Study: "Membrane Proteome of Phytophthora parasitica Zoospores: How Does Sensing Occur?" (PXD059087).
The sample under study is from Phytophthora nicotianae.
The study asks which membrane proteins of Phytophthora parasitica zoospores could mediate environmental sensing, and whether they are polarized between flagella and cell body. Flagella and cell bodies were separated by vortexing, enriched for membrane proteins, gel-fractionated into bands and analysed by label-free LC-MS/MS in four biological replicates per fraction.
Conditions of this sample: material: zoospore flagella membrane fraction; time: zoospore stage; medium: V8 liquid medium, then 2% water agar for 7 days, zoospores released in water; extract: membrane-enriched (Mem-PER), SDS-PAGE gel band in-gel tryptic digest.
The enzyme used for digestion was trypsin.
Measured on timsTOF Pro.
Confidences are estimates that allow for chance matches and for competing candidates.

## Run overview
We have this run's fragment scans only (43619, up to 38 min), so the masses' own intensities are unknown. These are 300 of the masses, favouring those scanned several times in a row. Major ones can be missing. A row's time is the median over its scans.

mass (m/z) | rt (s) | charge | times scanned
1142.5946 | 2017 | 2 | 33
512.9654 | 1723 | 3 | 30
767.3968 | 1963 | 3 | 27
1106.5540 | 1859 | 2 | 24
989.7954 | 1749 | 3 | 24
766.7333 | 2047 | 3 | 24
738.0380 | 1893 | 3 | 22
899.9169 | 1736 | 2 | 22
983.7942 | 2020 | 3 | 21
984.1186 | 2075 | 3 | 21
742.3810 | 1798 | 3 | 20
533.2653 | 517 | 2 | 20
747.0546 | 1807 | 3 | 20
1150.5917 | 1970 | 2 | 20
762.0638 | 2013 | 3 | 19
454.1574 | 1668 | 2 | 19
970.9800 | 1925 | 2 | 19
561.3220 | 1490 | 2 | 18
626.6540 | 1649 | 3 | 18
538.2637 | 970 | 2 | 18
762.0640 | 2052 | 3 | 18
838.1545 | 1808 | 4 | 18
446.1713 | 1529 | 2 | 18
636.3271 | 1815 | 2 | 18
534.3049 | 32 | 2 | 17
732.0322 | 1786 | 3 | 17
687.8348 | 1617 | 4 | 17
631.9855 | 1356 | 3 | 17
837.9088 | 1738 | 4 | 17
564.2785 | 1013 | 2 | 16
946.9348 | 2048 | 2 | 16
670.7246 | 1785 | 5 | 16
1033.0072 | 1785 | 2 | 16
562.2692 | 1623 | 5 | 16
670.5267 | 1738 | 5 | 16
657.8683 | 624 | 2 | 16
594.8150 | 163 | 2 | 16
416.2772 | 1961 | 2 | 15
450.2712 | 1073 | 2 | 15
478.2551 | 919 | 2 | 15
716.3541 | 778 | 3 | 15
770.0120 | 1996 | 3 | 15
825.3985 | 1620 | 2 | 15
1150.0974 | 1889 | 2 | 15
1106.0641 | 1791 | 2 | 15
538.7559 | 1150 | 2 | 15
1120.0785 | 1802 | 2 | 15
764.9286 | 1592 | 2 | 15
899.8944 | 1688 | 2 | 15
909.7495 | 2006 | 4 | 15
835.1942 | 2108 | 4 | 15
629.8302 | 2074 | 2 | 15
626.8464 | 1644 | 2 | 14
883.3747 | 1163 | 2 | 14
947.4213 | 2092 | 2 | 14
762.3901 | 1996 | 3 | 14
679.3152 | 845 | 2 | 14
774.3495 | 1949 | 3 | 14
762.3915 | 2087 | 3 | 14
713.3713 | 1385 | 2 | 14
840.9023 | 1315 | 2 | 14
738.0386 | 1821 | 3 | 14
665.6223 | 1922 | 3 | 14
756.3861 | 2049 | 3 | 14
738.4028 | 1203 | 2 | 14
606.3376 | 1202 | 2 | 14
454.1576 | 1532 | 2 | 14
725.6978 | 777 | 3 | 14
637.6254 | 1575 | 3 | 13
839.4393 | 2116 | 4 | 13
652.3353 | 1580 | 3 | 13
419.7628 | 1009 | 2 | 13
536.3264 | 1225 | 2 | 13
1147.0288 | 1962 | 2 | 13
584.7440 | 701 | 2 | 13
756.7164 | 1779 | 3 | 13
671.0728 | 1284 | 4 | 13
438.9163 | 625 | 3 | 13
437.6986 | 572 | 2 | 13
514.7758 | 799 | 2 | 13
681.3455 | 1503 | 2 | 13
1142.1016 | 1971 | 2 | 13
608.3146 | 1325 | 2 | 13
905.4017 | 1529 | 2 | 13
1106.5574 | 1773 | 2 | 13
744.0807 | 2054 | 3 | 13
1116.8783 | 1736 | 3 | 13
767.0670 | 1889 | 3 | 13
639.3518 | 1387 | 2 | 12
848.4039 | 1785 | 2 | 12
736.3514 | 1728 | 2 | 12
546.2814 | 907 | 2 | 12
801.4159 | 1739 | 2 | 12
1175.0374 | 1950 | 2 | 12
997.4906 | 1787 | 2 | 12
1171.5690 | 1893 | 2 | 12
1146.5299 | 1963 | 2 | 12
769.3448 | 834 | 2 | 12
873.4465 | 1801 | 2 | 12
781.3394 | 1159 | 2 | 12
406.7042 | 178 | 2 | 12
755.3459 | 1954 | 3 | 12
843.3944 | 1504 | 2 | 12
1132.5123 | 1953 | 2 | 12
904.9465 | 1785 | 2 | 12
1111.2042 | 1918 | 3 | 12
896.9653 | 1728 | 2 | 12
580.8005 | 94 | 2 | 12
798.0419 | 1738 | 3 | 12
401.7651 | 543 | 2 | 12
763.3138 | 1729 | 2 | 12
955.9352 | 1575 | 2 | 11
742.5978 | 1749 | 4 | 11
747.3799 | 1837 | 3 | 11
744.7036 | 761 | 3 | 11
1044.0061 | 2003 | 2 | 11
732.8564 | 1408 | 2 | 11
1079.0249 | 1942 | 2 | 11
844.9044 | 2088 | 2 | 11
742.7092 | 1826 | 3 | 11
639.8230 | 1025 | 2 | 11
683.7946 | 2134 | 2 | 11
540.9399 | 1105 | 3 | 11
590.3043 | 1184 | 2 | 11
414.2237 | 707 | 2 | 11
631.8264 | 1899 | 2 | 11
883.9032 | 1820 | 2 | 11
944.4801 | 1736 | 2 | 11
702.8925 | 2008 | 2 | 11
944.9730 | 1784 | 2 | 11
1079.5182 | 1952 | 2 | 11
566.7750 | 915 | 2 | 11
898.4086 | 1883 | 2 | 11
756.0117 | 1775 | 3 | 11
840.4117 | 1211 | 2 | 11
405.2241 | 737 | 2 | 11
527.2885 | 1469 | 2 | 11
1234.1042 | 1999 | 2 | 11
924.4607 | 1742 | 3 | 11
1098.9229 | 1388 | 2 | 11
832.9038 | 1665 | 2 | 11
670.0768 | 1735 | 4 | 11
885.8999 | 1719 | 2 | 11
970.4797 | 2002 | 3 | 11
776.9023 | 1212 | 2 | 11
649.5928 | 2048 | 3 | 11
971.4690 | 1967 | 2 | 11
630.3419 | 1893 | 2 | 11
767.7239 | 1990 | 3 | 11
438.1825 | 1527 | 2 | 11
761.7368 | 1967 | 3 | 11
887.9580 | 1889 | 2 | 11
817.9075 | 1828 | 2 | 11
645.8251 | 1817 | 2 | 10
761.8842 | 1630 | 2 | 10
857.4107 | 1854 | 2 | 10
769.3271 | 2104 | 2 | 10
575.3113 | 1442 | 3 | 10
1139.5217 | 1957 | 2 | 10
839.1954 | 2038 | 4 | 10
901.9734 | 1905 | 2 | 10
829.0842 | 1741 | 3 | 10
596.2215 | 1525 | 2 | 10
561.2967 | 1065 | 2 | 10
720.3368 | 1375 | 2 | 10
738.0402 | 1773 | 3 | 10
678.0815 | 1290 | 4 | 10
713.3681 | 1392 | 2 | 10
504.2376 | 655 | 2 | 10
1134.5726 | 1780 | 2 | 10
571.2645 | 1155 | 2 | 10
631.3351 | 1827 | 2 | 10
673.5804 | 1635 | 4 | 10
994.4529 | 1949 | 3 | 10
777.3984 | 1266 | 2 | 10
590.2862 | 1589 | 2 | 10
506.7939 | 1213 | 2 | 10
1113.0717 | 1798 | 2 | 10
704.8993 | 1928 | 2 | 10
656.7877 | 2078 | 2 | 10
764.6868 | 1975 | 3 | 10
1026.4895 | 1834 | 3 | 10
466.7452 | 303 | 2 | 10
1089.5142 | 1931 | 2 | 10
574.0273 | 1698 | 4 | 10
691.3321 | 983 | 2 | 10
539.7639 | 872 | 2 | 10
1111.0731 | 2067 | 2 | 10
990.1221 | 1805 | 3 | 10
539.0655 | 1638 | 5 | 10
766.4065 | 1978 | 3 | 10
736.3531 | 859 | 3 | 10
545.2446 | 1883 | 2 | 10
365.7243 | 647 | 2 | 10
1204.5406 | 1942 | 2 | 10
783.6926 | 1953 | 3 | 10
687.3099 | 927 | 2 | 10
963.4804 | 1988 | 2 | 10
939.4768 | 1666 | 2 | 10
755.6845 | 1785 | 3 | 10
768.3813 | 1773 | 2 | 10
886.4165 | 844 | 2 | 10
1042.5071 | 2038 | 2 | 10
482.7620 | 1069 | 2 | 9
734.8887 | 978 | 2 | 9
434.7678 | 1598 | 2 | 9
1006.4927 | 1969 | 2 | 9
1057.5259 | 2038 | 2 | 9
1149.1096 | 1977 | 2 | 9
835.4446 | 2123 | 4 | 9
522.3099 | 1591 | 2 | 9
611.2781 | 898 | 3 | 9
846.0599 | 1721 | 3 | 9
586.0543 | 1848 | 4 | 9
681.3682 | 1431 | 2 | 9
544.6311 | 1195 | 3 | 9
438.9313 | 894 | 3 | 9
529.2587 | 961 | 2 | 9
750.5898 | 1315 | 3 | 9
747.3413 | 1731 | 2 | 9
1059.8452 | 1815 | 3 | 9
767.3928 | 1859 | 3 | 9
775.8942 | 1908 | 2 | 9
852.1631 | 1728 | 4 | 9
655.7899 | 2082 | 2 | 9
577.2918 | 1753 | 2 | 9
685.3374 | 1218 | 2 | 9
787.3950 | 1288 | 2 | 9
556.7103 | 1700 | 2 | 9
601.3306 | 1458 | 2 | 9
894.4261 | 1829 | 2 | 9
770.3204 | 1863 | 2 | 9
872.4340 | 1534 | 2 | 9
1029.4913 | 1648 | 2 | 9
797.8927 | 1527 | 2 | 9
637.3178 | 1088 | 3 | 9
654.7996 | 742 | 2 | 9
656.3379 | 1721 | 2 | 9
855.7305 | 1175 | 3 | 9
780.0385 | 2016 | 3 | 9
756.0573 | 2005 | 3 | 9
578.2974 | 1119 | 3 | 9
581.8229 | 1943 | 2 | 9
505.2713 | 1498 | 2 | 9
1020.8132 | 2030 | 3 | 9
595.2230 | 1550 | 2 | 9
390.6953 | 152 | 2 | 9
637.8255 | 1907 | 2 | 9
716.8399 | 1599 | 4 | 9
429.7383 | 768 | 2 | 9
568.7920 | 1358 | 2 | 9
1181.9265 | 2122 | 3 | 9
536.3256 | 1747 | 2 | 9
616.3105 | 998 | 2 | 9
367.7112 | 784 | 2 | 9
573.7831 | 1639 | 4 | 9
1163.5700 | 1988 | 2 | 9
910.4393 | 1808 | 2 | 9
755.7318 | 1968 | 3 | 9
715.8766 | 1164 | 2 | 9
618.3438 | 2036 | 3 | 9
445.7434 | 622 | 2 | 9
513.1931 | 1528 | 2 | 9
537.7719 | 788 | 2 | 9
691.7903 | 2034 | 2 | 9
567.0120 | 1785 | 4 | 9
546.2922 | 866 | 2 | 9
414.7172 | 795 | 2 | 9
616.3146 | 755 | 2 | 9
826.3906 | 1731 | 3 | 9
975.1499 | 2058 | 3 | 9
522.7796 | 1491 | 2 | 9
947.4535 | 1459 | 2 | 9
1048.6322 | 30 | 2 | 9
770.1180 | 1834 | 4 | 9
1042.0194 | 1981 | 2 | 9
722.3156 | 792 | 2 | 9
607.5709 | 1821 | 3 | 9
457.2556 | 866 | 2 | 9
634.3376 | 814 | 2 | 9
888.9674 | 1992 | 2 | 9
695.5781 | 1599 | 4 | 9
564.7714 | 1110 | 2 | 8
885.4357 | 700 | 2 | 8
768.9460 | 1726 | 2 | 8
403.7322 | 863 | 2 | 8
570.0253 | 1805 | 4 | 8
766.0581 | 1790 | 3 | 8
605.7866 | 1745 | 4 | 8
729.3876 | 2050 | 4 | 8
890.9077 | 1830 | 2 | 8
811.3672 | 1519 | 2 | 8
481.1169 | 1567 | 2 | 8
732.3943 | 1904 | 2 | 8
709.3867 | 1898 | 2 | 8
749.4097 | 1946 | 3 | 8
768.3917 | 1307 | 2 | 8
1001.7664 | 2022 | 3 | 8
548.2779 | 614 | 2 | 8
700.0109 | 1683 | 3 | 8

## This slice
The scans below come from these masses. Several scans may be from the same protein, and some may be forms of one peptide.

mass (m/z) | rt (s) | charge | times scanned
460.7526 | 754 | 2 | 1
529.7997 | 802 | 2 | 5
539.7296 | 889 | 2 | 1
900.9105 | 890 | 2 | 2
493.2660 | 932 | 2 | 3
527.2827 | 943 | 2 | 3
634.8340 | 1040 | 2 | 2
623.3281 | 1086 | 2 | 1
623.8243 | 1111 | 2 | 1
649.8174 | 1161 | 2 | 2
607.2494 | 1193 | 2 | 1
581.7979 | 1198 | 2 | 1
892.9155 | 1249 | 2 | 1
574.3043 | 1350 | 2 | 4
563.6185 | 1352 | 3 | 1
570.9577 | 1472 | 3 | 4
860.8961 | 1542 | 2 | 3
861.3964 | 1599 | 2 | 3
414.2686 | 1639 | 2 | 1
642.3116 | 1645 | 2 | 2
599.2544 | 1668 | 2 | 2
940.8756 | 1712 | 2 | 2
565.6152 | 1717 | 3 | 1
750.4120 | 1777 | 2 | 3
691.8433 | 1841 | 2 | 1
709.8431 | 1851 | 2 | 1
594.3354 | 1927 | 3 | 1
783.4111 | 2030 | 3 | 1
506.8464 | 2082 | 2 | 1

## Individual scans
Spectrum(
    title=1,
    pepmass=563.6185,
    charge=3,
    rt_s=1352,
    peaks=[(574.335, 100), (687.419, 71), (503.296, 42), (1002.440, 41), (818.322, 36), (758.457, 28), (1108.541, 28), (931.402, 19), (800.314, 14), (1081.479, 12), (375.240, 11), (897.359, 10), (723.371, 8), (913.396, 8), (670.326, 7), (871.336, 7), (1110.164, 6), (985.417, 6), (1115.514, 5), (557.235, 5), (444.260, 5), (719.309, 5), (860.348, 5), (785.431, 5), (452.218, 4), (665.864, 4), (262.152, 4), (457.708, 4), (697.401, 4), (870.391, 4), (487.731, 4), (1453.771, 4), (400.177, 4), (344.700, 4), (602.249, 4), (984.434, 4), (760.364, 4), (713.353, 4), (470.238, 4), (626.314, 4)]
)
Ranked matches:
- NEDKDESLALAQLSR 99%
Source protein: Uncharacterized protein (L916_08807, W2J0L4)
Assigned peaks:
* 262.152 = y2+
* 375.240 = y3+
* 503.296 = y4+
* 574.335 = y5+
* 687.419 = y6+
* 758.457 = y7+
* 665.864 = y12++
* 602.249 = b5+
* 818.322 = b7+
* 931.402 = b8+
* 1002.440 = b9+
* 1115.514 = b10+
* 800.314 = b7-H2O+
* 913.396 = b8-H2O+
* 984.434 = b9-H2O+
* 985.417 = b9-NH3+

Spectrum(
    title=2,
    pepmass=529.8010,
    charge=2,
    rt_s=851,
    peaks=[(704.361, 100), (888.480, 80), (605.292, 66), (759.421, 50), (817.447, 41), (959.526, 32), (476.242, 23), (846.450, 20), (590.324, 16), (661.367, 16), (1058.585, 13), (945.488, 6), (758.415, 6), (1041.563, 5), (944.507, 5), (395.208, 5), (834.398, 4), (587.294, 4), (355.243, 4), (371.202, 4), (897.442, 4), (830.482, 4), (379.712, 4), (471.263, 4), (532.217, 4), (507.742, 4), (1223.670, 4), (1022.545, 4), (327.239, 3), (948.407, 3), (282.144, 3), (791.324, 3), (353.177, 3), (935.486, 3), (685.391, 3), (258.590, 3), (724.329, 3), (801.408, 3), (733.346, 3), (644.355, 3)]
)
Ranked matches:
- VAALVETEAR 99%
Source protein: Uncharacterized protein (L915_20099, W2FSJ9)
Assigned peaks:
* 476.242 = y4+
* 605.292 = y5+
* 704.361 = y6+
* 817.447 = y7+
* 888.480 = y8+
* 959.526 = y9+
* 471.263 = y9-H2O++
* 1058.585 = prec+

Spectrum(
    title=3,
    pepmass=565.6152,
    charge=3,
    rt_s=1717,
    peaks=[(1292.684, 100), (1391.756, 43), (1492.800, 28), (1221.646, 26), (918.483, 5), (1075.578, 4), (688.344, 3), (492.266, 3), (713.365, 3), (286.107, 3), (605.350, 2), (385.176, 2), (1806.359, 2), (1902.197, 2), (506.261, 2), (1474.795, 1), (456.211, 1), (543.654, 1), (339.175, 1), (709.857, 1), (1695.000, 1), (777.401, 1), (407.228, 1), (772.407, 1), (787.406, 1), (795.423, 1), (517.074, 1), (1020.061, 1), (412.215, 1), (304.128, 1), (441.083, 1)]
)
Ranked matches:
- DSTVAFRPTDVVTMR 90%
Source protein: Tyrosinase copper-binding domain-containing protein (L914_12258, W2GGF7)
Assigned peaks:
* 605.350 = y5+
* 918.483 = y8+
* 1221.646 = y10+
* 1292.684 = y11+
* 1391.756 = y12+
* 1492.800 = y13+
* 777.401 = b7+
* 1474.795 = y13-H2O+
* 286.107 = b3-H2O+
* 385.176 = b4-H2O+
* 456.211 = b5-H2O+

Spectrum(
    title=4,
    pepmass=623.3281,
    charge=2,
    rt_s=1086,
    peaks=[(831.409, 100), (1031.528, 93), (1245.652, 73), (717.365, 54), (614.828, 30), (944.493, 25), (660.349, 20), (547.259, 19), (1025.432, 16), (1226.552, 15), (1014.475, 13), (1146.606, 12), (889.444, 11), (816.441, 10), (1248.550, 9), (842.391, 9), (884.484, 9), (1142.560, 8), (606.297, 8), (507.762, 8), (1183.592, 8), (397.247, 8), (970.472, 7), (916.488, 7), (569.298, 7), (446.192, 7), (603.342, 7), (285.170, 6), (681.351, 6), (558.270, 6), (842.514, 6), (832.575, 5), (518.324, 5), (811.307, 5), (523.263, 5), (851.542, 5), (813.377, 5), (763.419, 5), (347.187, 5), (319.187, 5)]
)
Ranked matches:
- TLSINGINNSGR 99%
Source protein: Tyrosinase copper-binding domain-containing protein (L914_12258, W2GGF7)
Assigned peaks:
* 547.259 = y5+
* 660.349 = y6+
* 717.365 = y7+
* 831.409 = y8+
* 944.493 = y9+
* 1031.528 = y10+
* 397.247 = b4-H2O+
* 569.298 = b6-NH3+
* 1245.652 = prec+

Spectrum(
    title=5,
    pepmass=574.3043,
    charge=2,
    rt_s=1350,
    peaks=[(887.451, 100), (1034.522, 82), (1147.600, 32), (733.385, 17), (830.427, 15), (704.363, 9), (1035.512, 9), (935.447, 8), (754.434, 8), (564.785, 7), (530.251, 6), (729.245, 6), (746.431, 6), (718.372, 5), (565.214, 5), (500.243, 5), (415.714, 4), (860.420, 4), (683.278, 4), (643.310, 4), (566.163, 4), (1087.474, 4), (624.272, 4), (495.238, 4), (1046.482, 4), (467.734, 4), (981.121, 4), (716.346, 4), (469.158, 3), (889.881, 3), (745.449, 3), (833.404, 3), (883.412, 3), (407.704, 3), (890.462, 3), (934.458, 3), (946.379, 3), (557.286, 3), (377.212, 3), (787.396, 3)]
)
Ranked matches: unassigned

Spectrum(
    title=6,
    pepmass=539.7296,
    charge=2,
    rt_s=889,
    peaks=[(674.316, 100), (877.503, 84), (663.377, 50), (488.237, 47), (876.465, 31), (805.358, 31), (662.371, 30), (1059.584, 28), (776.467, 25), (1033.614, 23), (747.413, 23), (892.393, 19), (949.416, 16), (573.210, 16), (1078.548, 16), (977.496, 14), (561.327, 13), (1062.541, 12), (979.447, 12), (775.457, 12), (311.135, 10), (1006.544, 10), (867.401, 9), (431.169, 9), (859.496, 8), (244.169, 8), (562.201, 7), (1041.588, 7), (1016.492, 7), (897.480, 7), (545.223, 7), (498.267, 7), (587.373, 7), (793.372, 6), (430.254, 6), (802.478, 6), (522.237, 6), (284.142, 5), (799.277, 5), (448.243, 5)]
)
Ranked matches:
- EGSMWEDPK 99%
Source protein: Uncharacterized protein (L916_08807, W2J0L4)
Assigned peaks:
* 244.169 = y2+
* 488.237 = y4+
* 674.316 = y5+
* 805.358 = y6+
* 892.393 = y7+
* 949.416 = y8+
* 573.210 = b5-H2O+
* 562.201 = int(MWED)
Probable co-eluting peptide: AETITITAEK [z=2] - y4+ 448.243, y5+ 561.327, y6+ 662.371, y7+ 775.457

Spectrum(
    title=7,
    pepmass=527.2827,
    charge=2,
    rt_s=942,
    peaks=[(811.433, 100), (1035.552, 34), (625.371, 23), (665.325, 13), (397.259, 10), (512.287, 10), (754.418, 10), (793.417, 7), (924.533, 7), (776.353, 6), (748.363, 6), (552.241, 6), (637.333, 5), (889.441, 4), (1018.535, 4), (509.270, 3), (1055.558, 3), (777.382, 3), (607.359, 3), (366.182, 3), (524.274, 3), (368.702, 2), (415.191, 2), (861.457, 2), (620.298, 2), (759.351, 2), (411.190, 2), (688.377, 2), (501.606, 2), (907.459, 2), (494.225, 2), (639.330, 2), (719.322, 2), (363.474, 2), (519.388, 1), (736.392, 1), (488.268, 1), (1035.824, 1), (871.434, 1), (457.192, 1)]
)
Ranked matches:
- ELGELDHIK 99%
Source protein: Endoribonuclease L-PSP/chorismate mutase-like domain-containing protein (L914_00093, W2JYG1)
Assigned peaks:
* 397.259 = y3+
* 512.287 = y4+
* 625.371 = y5+
* 754.418 = y6+
* 811.433 = y7+
* 907.459 = b8+
* 607.359 = y5-H2O+
* 368.702 = y6-H2O++
* 411.190 = b4-H2O+
* 524.274 = b5-H2O+
* 889.441 = b8-H2O+
* 366.182 = int(LDH)

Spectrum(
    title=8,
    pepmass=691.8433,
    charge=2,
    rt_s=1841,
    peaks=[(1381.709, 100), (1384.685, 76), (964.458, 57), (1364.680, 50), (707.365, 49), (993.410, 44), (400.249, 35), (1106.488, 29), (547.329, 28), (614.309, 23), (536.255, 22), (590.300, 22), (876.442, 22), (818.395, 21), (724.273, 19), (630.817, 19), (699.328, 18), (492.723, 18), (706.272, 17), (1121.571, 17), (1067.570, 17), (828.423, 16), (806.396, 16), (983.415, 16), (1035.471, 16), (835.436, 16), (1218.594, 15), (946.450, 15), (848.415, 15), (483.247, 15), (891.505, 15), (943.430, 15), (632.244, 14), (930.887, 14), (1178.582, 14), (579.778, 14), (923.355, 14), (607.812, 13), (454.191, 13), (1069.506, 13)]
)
Ranked matches:
- GFTIEQC(cam)FPGKV 85%
- something unlisted 15%
Source protein: At2g23090-like zinc-binding domain-containing protein (AM587_10012136, W2NRD1)
Assigned peaks:
* 400.249 = y4+
* 547.329 = y5+
* 707.365 = y6+
* 964.458 = y8+
* 1178.582 = y10+
* 983.415 = b8+
* 818.395 = y7-NH3+
* 946.450 = y8-H2O+

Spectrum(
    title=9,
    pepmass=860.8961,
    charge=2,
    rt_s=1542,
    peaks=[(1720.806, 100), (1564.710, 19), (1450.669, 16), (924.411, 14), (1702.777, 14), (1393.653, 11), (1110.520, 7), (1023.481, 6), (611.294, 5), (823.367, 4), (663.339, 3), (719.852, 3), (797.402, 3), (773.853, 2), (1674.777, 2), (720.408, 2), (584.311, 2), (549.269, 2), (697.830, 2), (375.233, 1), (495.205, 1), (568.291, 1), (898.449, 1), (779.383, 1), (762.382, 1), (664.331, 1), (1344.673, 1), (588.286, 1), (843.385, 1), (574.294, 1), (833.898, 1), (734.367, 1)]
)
Ranked matches:
- GVNGPWSVTC(cam)NSSDLK 90%
Source protein: Small cysteine rich protein (AM587_10017164, W2N7I4)
Assigned peaks:
* 375.233 = y3+
* 663.339 = y6+
* 823.367 = y7+
* 924.411 = y8+
* 1023.481 = y9+
* 1110.520 = y10+
* 1393.653 = y12+
* 1450.669 = y13+
* 1564.710 = y14+
* 611.294 = b6+
* 797.402 = b8+
* 898.449 = b9+
* 773.853 = y14-H2O++
* 779.383 = b8-H2O+
* 1720.806 = prec+

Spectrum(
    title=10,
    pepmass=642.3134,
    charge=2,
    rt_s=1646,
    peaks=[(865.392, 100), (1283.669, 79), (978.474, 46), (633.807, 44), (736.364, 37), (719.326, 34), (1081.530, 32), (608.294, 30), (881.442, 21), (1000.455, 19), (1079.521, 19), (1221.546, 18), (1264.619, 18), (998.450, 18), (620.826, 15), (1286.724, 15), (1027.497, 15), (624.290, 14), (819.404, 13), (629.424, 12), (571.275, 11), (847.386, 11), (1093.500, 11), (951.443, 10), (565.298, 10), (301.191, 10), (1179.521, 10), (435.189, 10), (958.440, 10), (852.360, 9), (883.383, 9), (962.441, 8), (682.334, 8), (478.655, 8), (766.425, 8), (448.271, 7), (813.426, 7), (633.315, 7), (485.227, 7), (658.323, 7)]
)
Against scan 8, this peptide measures about 99.06 Da lighter. Shifted by that mass: scan 8's y4+ to 301.191 (y3+ here), y6+ to 608.294 (y5+ here), y8+ to 865.392 (y7+ here), y10+ to 1079.521 (y9+ here).
Ranked matches:
- GFTIEQC(cam)FPGK 99%
Source protein: At2g23090-like zinc-binding domain-containing protein (AM587_10012136, W2NRD1)
Assigned peaks:
* 301.191 = y3+
* 608.294 = y5+
* 865.392 = y7+
* 978.474 = y8+
* 1079.521 = y9+
* 719.326 = y6-NH3+
* 847.386 = y7-H2O+
* 658.323 = b6-H2O+
* 633.315 = prec-H2O++
* 633.807 = prec-NH3++

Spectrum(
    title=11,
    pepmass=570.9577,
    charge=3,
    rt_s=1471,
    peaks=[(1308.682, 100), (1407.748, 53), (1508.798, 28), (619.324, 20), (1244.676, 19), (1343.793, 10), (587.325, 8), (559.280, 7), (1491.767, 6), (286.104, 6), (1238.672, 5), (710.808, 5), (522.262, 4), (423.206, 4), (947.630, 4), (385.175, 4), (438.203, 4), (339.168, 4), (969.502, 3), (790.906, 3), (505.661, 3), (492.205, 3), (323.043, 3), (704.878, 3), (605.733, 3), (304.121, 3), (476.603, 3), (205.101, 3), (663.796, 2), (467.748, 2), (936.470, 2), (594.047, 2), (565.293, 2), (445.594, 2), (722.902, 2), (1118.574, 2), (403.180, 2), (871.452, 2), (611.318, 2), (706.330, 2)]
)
Ranked matches:
- DSTVAFRPTDVVTM(ox)R 90%
Source protein: Tyrosinase copper-binding domain-containing protein (L914_12258, W2GGF7)
Assigned peaks:
* 423.206 = y3+
* 619.324 = y10++
* 1308.682 = y11+
* 1407.748 = y12+
* 1508.798 = y13+
* 403.180 = b4+
* 587.325 = y10-CH4SO++
* 1244.676 = y11-CH4SO+
* 1491.767 = y13-NH3+
* 286.104 = b3-H2O+
* 385.175 = b4-H2O+

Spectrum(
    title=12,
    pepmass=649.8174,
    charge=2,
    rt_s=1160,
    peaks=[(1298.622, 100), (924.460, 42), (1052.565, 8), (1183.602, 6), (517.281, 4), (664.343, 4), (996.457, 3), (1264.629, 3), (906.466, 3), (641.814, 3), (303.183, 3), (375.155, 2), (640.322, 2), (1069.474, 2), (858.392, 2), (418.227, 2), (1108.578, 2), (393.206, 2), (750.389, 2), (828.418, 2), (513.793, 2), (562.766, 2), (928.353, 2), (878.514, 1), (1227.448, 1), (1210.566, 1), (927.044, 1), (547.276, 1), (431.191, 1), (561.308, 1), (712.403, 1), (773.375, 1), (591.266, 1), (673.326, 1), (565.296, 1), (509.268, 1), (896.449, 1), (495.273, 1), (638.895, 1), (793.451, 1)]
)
Ranked matches:
- DMKPYFVDQR 99%
Source protein: Uncharacterized protein (L916_08807, W2J0L4)
Assigned peaks:
* 303.183 = y2+
* 517.281 = y4+
* 664.343 = y5+
* 924.460 = y7+
* 1052.565 = y8+
* 1183.602 = y9+
* 996.457 = b8+
* 562.766 = b9++
* 906.466 = y7-H2O+

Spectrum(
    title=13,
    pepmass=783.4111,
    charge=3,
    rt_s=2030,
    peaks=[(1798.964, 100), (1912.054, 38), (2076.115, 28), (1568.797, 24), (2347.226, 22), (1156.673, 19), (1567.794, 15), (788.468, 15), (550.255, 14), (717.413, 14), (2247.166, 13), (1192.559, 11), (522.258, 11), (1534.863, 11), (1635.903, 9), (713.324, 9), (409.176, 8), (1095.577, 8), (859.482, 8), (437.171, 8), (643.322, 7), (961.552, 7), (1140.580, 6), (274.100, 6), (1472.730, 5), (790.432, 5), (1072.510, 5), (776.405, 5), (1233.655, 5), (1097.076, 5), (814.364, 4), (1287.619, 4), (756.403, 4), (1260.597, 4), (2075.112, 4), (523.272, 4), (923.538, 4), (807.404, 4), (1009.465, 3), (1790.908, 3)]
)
Ranked matches:
- TGDYIYTAGHLPVTAAGELITGK 90%
Source protein: Endoribonuclease L-PSP/chorismate mutase-like domain-containing protein (L914_00093, W2JYG1)
Assigned peaks:
* 717.413 = y7+
* 859.482 = y9+
* 1156.673 = y12+
* 1534.863 = y16+
* 1635.903 = y17+
* 1798.964 = y18+
* 1912.054 = y19+
* 2075.112 = y20+
* 1095.577 = y21++
* 2247.166 = y22+
* 274.100 = b3+
* 437.171 = b4+
* 550.255 = b5+
* 713.324 = b6+
* 814.364 = b7+
* 1192.559 = b11+
* 807.404 = b16-H2O++
* 522.258 = a5+

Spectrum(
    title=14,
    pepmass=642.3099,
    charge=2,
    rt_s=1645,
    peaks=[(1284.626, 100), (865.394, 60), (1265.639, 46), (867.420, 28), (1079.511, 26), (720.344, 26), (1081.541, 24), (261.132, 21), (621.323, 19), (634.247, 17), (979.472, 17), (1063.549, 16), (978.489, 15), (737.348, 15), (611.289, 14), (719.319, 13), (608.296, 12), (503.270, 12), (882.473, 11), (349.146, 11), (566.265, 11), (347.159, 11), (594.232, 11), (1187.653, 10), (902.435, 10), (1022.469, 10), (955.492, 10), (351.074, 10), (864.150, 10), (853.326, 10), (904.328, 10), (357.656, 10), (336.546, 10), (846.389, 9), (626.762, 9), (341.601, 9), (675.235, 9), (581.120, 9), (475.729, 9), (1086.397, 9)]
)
Same precursor as scan 10 and at about the same time. The peaks in common include that scan's y5+, y7+, y8+ and y9+.
Ranked matches:
- GFTIEQC(cam)FPGK 90%
Source protein: At2g23090-like zinc-binding domain-containing protein (AM587_10012136, W2NRD1)
Assigned peaks:
* 608.296 = y5+
* 865.394 = y7+
* 978.489 = y8+
* 1079.511 = y9+
* 719.319 = y6-NH3+

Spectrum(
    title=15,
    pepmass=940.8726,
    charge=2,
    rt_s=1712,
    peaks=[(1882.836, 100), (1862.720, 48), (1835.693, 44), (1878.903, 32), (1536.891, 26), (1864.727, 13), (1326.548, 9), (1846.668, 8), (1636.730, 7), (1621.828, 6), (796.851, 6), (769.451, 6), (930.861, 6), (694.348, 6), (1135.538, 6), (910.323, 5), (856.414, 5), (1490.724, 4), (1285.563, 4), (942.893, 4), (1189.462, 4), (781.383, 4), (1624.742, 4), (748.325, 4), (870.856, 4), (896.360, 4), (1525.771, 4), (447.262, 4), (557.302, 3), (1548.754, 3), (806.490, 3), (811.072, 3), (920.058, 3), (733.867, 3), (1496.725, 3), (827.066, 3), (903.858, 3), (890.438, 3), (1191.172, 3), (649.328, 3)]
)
Ranked matches: unknown

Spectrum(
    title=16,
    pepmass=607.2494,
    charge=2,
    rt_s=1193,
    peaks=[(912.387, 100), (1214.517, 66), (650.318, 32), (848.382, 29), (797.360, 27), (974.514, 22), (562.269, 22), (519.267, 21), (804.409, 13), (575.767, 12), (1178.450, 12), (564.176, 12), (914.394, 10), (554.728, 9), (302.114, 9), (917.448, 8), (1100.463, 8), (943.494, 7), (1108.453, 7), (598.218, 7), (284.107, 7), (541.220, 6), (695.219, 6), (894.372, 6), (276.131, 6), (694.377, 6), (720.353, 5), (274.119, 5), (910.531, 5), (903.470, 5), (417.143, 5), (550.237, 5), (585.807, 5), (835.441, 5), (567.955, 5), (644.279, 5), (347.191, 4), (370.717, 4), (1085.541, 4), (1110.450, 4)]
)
Ranked matches:
- DWDM(ox)MTAAEK 98%
Source protein: Tyrosinase copper-binding domain-containing protein (L914_12258, W2GGF7)
Assigned peaks:
* 347.191 = y3+
* 519.267 = y5+
* 650.318 = y6+
* 797.360 = y7+
* 912.387 = y8+
* 302.114 = b2+
* 417.143 = b3+
* 564.176 = b4+
* 695.219 = b5+
* 848.382 = y8-CH4SO+
* 894.372 = y8-H2O+
* 541.220 = y9-NH3++
* 284.107 = b2-H2O+
* 274.119 = a2+

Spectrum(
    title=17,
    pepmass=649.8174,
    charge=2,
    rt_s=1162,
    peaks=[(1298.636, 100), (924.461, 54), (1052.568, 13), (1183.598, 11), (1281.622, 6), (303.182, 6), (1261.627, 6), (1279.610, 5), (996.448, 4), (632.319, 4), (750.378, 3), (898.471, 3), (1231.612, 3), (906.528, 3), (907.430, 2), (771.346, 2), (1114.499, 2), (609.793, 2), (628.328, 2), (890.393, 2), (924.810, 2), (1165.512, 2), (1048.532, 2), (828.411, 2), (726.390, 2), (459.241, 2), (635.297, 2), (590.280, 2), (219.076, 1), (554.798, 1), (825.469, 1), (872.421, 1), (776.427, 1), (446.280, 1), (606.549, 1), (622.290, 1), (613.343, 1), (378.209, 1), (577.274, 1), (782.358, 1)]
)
Same precursor as scan 12 and at about the same time. Recurring here: that scan's b8+, y2+, y7+, y8+ and y9+.
Ranked matches:
- DMKPYFVDQR 99%
Source protein: Uncharacterized protein (L916_08807, W2J0L4)
Assigned peaks:
* 303.182 = y2+
* 924.461 = y7+
* 1052.568 = y8+
* 1183.598 = y9+
* 635.297 = b5+
* 782.358 = b6+
* 996.448 = b8+
* 907.430 = y7-NH3+
* 219.076 = a2+
* 622.290 = int(PYFVD)

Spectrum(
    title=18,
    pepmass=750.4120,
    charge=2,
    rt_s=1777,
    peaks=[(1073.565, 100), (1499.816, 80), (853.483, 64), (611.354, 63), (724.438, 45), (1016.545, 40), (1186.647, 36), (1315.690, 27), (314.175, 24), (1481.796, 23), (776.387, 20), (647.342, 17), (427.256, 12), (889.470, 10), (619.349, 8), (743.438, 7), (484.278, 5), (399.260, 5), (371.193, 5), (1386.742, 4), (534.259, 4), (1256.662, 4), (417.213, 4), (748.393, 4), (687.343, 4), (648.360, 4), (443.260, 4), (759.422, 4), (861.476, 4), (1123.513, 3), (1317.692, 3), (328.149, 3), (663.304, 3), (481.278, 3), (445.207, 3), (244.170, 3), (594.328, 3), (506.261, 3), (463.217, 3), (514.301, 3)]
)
Ranked matches:
- LAELGYELPAAGAPK 99%
Source protein: Endoribonuclease L-PSP/chorismate mutase-like domain-containing protein (L914_00093, W2JYG1)
Assigned peaks:
* 244.170 = y2+
* 443.260 = y5+
* 514.301 = y6+
* 611.354 = y7+
* 724.438 = y8+
* 853.483 = y9+
* 1016.545 = y10+
* 1073.565 = y11+
* 1186.647 = y12+
* 1315.690 = y13+
* 1386.742 = y14+
* 314.175 = b3+
* 427.256 = b4+
* 484.278 = b5+
* 647.342 = b6+
* 776.387 = b7+
* 889.470 = b8+
* 1256.662 = b13+
* 594.328 = y7-NH3+
* 399.260 = a4+
* 619.349 = a6+
* 748.393 = a7+
* 861.476 = a8+
* 1499.816 = prec+
* 371.193 = int(AELG)
* 463.217 = int(ELGY)

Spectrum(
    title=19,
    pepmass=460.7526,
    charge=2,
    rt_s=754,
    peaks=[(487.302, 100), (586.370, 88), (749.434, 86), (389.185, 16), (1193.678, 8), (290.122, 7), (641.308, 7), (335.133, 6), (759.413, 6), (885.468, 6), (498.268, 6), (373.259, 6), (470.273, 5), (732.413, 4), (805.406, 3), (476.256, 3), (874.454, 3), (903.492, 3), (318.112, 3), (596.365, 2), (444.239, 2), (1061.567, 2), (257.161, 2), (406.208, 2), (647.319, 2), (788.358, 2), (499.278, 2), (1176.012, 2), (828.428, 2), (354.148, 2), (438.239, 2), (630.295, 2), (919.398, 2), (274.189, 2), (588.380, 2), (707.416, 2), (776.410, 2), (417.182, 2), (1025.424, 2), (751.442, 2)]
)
Ranked matches:
- GNYVNVVR 99%
Source protein: Endoribonuclease L-PSP/chorismate mutase-like domain-containing protein (L914_00093, W2JYG1)
Assigned peaks:
* 274.189 = y2+
* 373.259 = y3+
* 487.302 = y4+
* 586.370 = y5+
* 749.434 = y6+
* 335.133 = b3+
* 647.319 = b6+
* 257.161 = y2-NH3+
* 470.273 = y4-NH3+
* 732.413 = y6-NH3+
* 318.112 = b3-NH3+
* 417.182 = b4-NH3+
* 630.295 = b6-NH3+
* 476.256 = int(YVNV)

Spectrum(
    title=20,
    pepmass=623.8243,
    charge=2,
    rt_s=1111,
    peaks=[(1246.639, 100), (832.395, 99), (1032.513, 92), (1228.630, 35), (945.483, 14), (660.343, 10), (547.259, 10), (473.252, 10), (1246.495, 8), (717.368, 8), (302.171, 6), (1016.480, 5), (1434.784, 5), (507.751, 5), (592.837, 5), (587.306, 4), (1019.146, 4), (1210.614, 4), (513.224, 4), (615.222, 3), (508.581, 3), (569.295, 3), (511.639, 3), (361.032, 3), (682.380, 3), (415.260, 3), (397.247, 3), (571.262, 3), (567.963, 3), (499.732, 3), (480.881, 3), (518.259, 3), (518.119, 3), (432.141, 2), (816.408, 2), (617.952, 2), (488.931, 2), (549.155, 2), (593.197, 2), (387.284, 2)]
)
Compared with scan 4, the neutral mass is about 0.99 Da heavier. Recurring here: that scan's y5+, y6+ and y7+. Moved by the same mass: scan 4's y8+ to 832.395, y9+ to 945.483, y10+ to 1032.513.
Ranked matches:
- TLSIN(deam)GINNSGR 99%
Source protein: Tyrosinase copper-binding domain-containing protein (L914_12258, W2GGF7)
Assigned peaks:
* 547.259 = y5+
* 660.343 = y6+
* 717.368 = y7+
* 832.395 = y8+
* 945.483 = y9+
* 473.252 = y9++
* 1032.513 = y10+
* 302.171 = b3+
* 415.260 = b4+
* 587.306 = b6+
* 507.751 = y10-H2O++
* 397.247 = b4-H2O+
* 569.295 = b6-H2O+
* 682.380 = b7-H2O+
* 1246.639 = prec+

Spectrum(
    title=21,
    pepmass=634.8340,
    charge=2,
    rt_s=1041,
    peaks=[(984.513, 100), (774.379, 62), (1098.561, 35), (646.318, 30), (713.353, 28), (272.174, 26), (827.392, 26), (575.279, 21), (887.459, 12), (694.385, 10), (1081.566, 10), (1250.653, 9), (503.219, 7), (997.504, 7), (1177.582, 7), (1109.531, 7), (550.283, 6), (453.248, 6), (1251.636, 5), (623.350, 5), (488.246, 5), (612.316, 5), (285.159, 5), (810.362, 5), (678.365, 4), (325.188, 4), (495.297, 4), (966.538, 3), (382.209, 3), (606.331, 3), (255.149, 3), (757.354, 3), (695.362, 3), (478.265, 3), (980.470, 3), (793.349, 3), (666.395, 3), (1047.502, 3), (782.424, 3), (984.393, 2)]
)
Ranked matches:
- GINPIQASTDPR 99%
Source protein: Tyrosinase copper-binding domain-containing protein (L914_12258, W2GGF7)
Assigned peaks:
* 272.174 = y2+
* 488.246 = y4+
* 575.279 = y5+
* 646.318 = y6+
* 774.379 = y7+
* 887.459 = y8+
* 984.513 = y9+
* 1098.561 = y10+
* 606.331 = y11++
* 285.159 = b3+
* 382.209 = b4+
* 495.297 = b5+
* 623.350 = b6+
* 694.385 = b7+
* 997.504 = b10+
* 255.149 = y2-NH3+
* 757.354 = y7-NH3+
* 478.265 = b5-NH3+
* 980.470 = b10-NH3+
* 666.395 = a7+
* 325.188 = int(INP)
* 453.248 = int(NPIQ)

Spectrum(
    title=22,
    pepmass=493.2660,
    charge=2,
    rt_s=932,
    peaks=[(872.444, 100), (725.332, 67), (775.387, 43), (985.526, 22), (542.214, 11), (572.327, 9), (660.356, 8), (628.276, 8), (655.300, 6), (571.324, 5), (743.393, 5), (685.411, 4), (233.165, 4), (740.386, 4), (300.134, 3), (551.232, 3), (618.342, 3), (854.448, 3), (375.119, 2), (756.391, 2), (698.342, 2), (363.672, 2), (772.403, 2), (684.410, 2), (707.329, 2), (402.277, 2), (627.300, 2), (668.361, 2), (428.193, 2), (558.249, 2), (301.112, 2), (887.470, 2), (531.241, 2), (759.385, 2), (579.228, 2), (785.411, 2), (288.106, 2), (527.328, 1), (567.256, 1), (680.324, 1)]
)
Ranked matches:
- LPDEEALAK 99%
Source protein: Uncharacterized protein (L914_00891, W2JTE7)
Assigned peaks:
* 402.277 = y4+
* 660.356 = y6+
* 775.387 = y7+
* 872.444 = y8+
* 655.300 = b6+
* 854.448 = y8-H2O+
* 627.300 = a6+
* 985.526 = prec+
* 542.214 = int(PDEEA)

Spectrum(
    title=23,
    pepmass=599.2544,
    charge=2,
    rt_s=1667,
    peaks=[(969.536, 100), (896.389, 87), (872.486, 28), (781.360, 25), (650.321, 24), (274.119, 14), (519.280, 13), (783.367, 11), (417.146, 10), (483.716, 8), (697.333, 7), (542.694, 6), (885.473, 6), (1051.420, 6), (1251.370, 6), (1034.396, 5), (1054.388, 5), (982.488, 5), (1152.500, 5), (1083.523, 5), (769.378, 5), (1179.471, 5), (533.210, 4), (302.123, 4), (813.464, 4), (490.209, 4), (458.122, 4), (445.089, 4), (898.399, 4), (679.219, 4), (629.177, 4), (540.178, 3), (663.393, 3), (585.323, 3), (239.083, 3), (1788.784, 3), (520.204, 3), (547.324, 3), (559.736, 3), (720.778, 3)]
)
Relative to scan 16, the neutral mass is about 15.99 Da lighter. The peaks in common include scan 16's b3+, y5+ and y6+. Shifted by that mass: that scan's b5+ to 679.219, y7+ to 781.360, y8+ to 896.389.
Ranked matches:
- DWDMMTAAEK 90%
Source protein: Tyrosinase copper-binding domain-containing protein (L914_12258, W2GGF7)
Assigned peaks:
* 519.280 = y5+
* 650.321 = y6+
* 781.360 = y7+
* 896.389 = y8+
* 417.146 = b3+
* 679.219 = b5+
* 274.119 = a2+

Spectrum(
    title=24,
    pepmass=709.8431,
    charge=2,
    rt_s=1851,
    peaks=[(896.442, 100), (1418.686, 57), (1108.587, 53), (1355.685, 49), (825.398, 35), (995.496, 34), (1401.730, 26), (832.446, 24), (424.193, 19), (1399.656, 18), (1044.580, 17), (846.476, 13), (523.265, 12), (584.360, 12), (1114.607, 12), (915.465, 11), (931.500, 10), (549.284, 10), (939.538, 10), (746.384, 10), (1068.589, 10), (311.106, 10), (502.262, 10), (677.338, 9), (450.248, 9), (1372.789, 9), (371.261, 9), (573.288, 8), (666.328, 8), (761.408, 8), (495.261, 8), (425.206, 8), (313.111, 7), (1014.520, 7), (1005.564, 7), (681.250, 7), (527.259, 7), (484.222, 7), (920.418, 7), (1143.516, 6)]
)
Ranked matches:
- YM(ox)LVAFENM(ox)LR 99%
Source protein: Tyrosinase copper-binding domain-containing protein (L914_12258, W2GGF7)
Assigned peaks:
* 549.284 = y4+
* 825.398 = y6+
* 896.442 = y7+
* 995.496 = y8+
* 1108.587 = y9+
* 311.106 = b2+
* 424.193 = b3+
* 523.265 = b4+
* 931.500 = y8-CH4SO+
* 1418.686 = prec+

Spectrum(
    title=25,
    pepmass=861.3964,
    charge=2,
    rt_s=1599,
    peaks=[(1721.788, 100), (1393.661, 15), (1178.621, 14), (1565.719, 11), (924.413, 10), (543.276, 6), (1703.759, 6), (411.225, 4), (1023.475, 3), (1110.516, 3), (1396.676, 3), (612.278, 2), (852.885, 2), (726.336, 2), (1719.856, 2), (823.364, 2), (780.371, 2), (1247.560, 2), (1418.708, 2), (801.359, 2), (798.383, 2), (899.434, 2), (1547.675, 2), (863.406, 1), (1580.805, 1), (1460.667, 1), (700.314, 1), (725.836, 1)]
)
Relative to scan 9, the neutral mass is about 1.00 Da heavier. Shared peaks include scan 9's y7+, y8+, y9+, y10+ and y12+. Shifted by that mass: scan 9's b9+ to 899.434, y14+ to 1565.719.
Ranked matches:
- GVN(deam)GPWSVTC(cam)NSSDLK 85%
- something unlisted 15%
Source protein: Small cysteine rich protein (AM587_10017164, W2N7I4)
Assigned peaks:
* 823.364 = y7+
* 924.413 = y8+
* 1023.475 = y9+
* 1110.516 = y10+
* 1393.661 = y12+
* 725.836 = y13++
* 1565.719 = y14+
* 612.278 = b6+
* 798.383 = b8+
* 899.434 = b9+
* 1547.675 = y14-H2O+
* 780.371 = b8-H2O+
* 852.885 = prec-NH3++
* 1721.788 = prec+

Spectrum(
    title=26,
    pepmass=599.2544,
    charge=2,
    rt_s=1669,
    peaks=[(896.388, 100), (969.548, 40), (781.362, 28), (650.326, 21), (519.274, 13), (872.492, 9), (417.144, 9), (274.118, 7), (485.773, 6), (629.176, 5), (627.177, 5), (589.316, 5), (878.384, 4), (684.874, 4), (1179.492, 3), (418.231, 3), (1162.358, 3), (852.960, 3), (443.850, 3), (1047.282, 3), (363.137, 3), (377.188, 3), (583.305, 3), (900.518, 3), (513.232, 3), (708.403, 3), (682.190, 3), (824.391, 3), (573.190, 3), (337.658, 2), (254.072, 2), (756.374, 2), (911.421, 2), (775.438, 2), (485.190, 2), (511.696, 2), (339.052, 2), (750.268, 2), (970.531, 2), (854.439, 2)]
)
Same precursor as scan 23 and at about the same time. The peaks in common include that scan's b3+, y5+, y6+, y7+ and y8+.
Ranked matches:
- DWDMMTAAEK 99%
Source protein: Tyrosinase copper-binding domain-containing protein (L914_12258, W2GGF7)
Assigned peaks:
* 418.231 = y4+
* 519.274 = y5+
* 650.326 = y6+
* 781.362 = y7+
* 896.388 = y8+
* 417.144 = b3+
* 878.384 = y8-H2O+
* 274.118 = a2+

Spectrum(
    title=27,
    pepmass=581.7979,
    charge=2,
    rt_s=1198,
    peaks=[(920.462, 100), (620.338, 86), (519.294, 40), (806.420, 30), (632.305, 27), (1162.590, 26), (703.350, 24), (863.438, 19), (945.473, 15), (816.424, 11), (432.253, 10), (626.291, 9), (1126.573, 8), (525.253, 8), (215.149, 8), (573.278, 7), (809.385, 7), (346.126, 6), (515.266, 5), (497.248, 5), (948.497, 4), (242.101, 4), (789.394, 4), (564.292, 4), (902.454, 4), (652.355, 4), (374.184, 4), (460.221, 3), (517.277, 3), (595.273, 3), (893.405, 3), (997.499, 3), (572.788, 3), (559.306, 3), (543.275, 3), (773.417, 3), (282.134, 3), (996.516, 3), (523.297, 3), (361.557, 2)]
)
Ranked matches:
- ELGGWTSGTVR 99%
Source protein: Tyrosinase copper-binding domain-containing protein (L914_12258, W2GGF7)
Assigned peaks:
* 432.253 = y4+
* 519.294 = y5+
* 620.338 = y6+
* 806.420 = y7+
* 863.438 = y8+
* 920.462 = y9+
* 517.277 = y10++
* 789.394 = y7-NH3+
* 902.454 = y9-H2O+
* 525.253 = b5-H2O+
* 626.291 = b6-H2O+
* 572.788 = prec-H2O++
* 573.278 = prec-NH3++
* 1162.590 = prec+

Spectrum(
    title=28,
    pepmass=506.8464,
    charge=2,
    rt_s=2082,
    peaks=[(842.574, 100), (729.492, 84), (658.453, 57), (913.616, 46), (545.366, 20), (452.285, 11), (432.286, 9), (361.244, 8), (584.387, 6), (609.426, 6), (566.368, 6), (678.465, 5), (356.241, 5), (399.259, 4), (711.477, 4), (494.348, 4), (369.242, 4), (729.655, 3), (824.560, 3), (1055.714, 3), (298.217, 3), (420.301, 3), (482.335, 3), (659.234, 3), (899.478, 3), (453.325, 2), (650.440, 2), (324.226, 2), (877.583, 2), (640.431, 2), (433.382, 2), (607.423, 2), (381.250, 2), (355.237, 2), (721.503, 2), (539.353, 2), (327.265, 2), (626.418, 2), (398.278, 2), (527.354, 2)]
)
Ranked matches:
- VALALLATLK 99%
Source protein: Endoribonuclease L-PSP/chorismate mutase-like domain-containing protein (L914_00093, W2JYG1)
Assigned peaks:
* 361.244 = y3+
* 432.286 = y4+
* 545.366 = y5+
* 658.453 = y6+
* 729.492 = y7+
* 842.574 = y8+
* 913.616 = y9+
* 355.237 = b4+
* 527.354 = y5-H2O+
* 711.477 = y7-H2O+
* 356.241 = y7-H2O++
* 824.560 = y8-H2O+
* 298.217 = int(LAL)

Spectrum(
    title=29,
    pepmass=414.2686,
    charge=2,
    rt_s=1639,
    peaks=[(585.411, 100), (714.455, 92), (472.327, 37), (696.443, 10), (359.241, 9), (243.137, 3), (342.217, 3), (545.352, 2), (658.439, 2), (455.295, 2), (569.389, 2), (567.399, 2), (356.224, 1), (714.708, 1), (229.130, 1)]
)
Ranked matches:
- IEILLAR 90%
Source protein: Uncharacterized protein (L916_08807, W2J0L4)
Assigned peaks:
* 359.241 = y3+
* 472.327 = y4+
* 585.411 = y5+
* 714.455 = y6+
* 243.137 = b2+
* 356.224 = b3+
* 229.130 = y2-NH3+
* 342.217 = y3-NH3+
* 455.295 = y4-NH3+
* 696.443 = y6-H2O+

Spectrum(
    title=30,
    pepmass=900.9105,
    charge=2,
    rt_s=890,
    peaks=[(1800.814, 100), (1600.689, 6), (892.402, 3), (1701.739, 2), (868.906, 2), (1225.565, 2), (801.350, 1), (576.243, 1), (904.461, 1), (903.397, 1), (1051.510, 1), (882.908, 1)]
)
Ranked matches:
- VTSGAC(cam)SSM(ox)GNC(cam)LAITR 90%
Source protein: Tyrosinase copper-binding domain-containing protein (L914_12258, W2GGF7)
Assigned peaks:
* 904.461 = y8+
* 1051.510 = y9+
* 1225.565 = y11+
* 1600.689 = y15+
* 1701.739 = y16+
* 576.243 = b6+
* 868.906 = prec-CH4SO++
* 892.402 = prec-NH3++
* 1800.814 = prec+

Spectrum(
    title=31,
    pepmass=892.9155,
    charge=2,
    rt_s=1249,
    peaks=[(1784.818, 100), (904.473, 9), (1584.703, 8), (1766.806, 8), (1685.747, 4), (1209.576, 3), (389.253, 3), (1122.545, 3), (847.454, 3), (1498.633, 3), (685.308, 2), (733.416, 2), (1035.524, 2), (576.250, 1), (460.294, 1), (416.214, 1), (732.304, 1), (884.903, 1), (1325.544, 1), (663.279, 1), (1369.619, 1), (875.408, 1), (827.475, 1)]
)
Compared with scan 30, the neutral mass is about 15.99 Da lighter. Recurring here: scan 30's b6+ and y8+. Moved by the same mass: that scan's y9+ to 1035.524, y11+ to 1209.576, y15+ to 1584.703, y16+ to 1685.747.
Ranked matches:
- VTSGAC(cam)SSMGNC(cam)LAITR 99%
Source protein: Tyrosinase copper-binding domain-containing protein (L914_12258, W2GGF7)
Assigned peaks:
* 389.253 = y3+
* 460.294 = y4+
* 733.416 = y6+
* 847.454 = y7+
* 904.473 = y8+
* 1035.524 = y9+
* 1122.545 = y10+
* 1209.576 = y11+
* 1369.619 = y12+
* 685.308 = y12++
* 1584.703 = y15+
* 1685.747 = y16+
* 416.214 = b5+
* 576.250 = b6+
* 663.279 = b7+
* 1325.544 = b13+
* 732.304 = b8-H2O+
* 1784.818 = prec+

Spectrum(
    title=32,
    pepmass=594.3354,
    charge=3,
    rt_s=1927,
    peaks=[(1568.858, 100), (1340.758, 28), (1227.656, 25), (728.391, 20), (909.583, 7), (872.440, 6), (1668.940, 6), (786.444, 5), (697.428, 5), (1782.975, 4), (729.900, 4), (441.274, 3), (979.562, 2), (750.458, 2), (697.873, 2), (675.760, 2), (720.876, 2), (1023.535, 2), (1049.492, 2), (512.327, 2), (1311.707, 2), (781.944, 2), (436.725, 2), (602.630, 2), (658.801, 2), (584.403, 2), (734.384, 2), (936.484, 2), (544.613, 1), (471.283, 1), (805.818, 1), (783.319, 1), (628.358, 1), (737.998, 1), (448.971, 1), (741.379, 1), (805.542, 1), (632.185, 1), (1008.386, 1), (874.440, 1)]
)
Ranked matches:
- LVLDLGGKLPDEEALAK 90%
Source protein: Uncharacterized protein (L914_00891, W2JTE7)
Assigned peaks:
* 872.440 = y8+
* 436.725 = y8++
* 1227.656 = y12+
* 1340.758 = y13+
* 728.391 = y14++
* 1568.858 = y15+
* 441.274 = b4+
* 909.583 = b9+

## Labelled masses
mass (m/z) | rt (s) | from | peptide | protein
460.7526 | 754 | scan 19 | GNYVNVVR | Endoribonuclease L-PSP/chorismate mutase-like domain-containing protein (W2JYG1)
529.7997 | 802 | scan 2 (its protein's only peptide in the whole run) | VAALVETEAR | Uncharacterized protein (W2FSJ9) (rests on one peptide)
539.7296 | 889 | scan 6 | EGSMWEDPK | Uncharacterized protein (W2J0L4)
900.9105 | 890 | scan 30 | VTSGAC(cam)SSM(ox)GNC(cam)LAITR | Tyrosinase copper-binding domain-containing protein (W2GGF7)
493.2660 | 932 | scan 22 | LPDEEALAK | Uncharacterized protein (W2JTE7)
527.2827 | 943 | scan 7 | ELGELDHIK | Endoribonuclease L-PSP/chorismate mutase-like domain-containing protein (W2JYG1)
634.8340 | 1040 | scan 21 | GINPIQASTDPR | Tyrosinase copper-binding domain-containing protein (W2GGF7)
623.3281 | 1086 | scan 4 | TLSINGINNSGR | Tyrosinase copper-binding domain-containing protein (W2GGF7)
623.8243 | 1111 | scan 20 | TLSIN(deam)GINNSGR | Tyrosinase copper-binding domain-containing protein (W2GGF7)
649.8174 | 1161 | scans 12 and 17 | DMKPYFVDQR | Uncharacterized protein (W2J0L4)
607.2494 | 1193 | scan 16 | DWDM(ox)MTAAEK | Tyrosinase copper-binding domain-containing protein (W2GGF7)
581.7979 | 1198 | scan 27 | ELGGWTSGTVR | Tyrosinase copper-binding domain-containing protein (W2GGF7)
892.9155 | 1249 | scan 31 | VTSGAC(cam)SSMGNC(cam)LAITR | Tyrosinase copper-binding domain-containing protein (W2GGF7)
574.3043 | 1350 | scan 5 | unknown | -
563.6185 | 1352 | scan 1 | NEDKDESLALAQLSR | Uncharacterized protein (W2J0L4)
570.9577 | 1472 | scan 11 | DSTVAFRPTDVVTM(ox)R | Tyrosinase copper-binding domain-containing protein (W2GGF7)
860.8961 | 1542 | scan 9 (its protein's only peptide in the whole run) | GVNGPWSVTC(cam)NSSDLK | Small cysteine rich protein (W2N7I4) (rests on one peptide)
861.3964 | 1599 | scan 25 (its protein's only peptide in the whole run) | GVN(deam)GPWSVTC(cam)NSSDLK | Small cysteine rich protein (W2N7I4) (rests on one peptide)
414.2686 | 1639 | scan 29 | IEILLAR | Uncharacterized protein (W2J0L4)
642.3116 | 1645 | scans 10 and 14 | GFTIEQC(cam)FPGK | At2g23090-like zinc-binding domain-containing protein (W2NRD1)
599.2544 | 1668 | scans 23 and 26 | DWDMMTAAEK | Tyrosinase copper-binding domain-containing protein (W2GGF7)
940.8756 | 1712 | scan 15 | unknown | -
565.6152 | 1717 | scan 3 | DSTVAFRPTDVVTMR | Tyrosinase copper-binding domain-containing protein (W2GGF7)
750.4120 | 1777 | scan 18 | LAELGYELPAAGAPK | Endoribonuclease L-PSP/chorismate mutase-like domain-containing protein (W2JYG1)
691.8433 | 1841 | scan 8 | GFTIEQC(cam)FPGKV | At2g23090-like zinc-binding domain-containing protein (W2NRD1)
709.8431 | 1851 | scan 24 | YM(ox)LVAFENM(ox)LR | Tyrosinase copper-binding domain-containing protein (W2GGF7)
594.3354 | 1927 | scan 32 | LVLDLGGKLPDEEALAK | Uncharacterized protein (W2JTE7)
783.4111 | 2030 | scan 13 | TGDYIYTAGHLPVTAAGELITGK | Endoribonuclease L-PSP/chorismate mutase-like domain-containing protein (W2JYG1)
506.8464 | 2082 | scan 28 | VALALLATLK | Endoribonuclease L-PSP/chorismate mutase-like domain-containing protein (W2JYG1)

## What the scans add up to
- Scans 1, 6, 12, 17 and 29: 4 peptides of Uncharacterized protein (L916_08807, W2J0L4). These scans cover residues 199-208, 394-408, 423-431 and 477-483 of its 555 residues.
- Scans 3, 4, 11, 16, 20, 21, 23, 24, 26, 27, 30 and 31: 7 peptides of Tyrosinase copper-binding domain-containing protein (L914_12258, W2GGF7). These scans cover residues 52-61, 105-115, 138-177, 308-322 and 327-338 of its 631 residues.
- Scans 7, 13, 18, 19 and 28: 5 peptides of Endoribonuclease L-PSP/chorismate mutase-like domain-containing protein (L914_00093, W2JYG1). These scans cover residues 8-53, 70-79 and 81-89 of its 160 residues.
- Scans 8, 10 and 14: 2 peptides of At2g23090-like zinc-binding domain-containing protein (AM587_10012136, W2NRD1). These scans cover residues 73-84 of its 84 residues.
- Scans 22 and 32: 2 peptides of Uncharacterized protein (L914_00891, W2JTE7). These scans cover residues 77-93 of its 132 residues.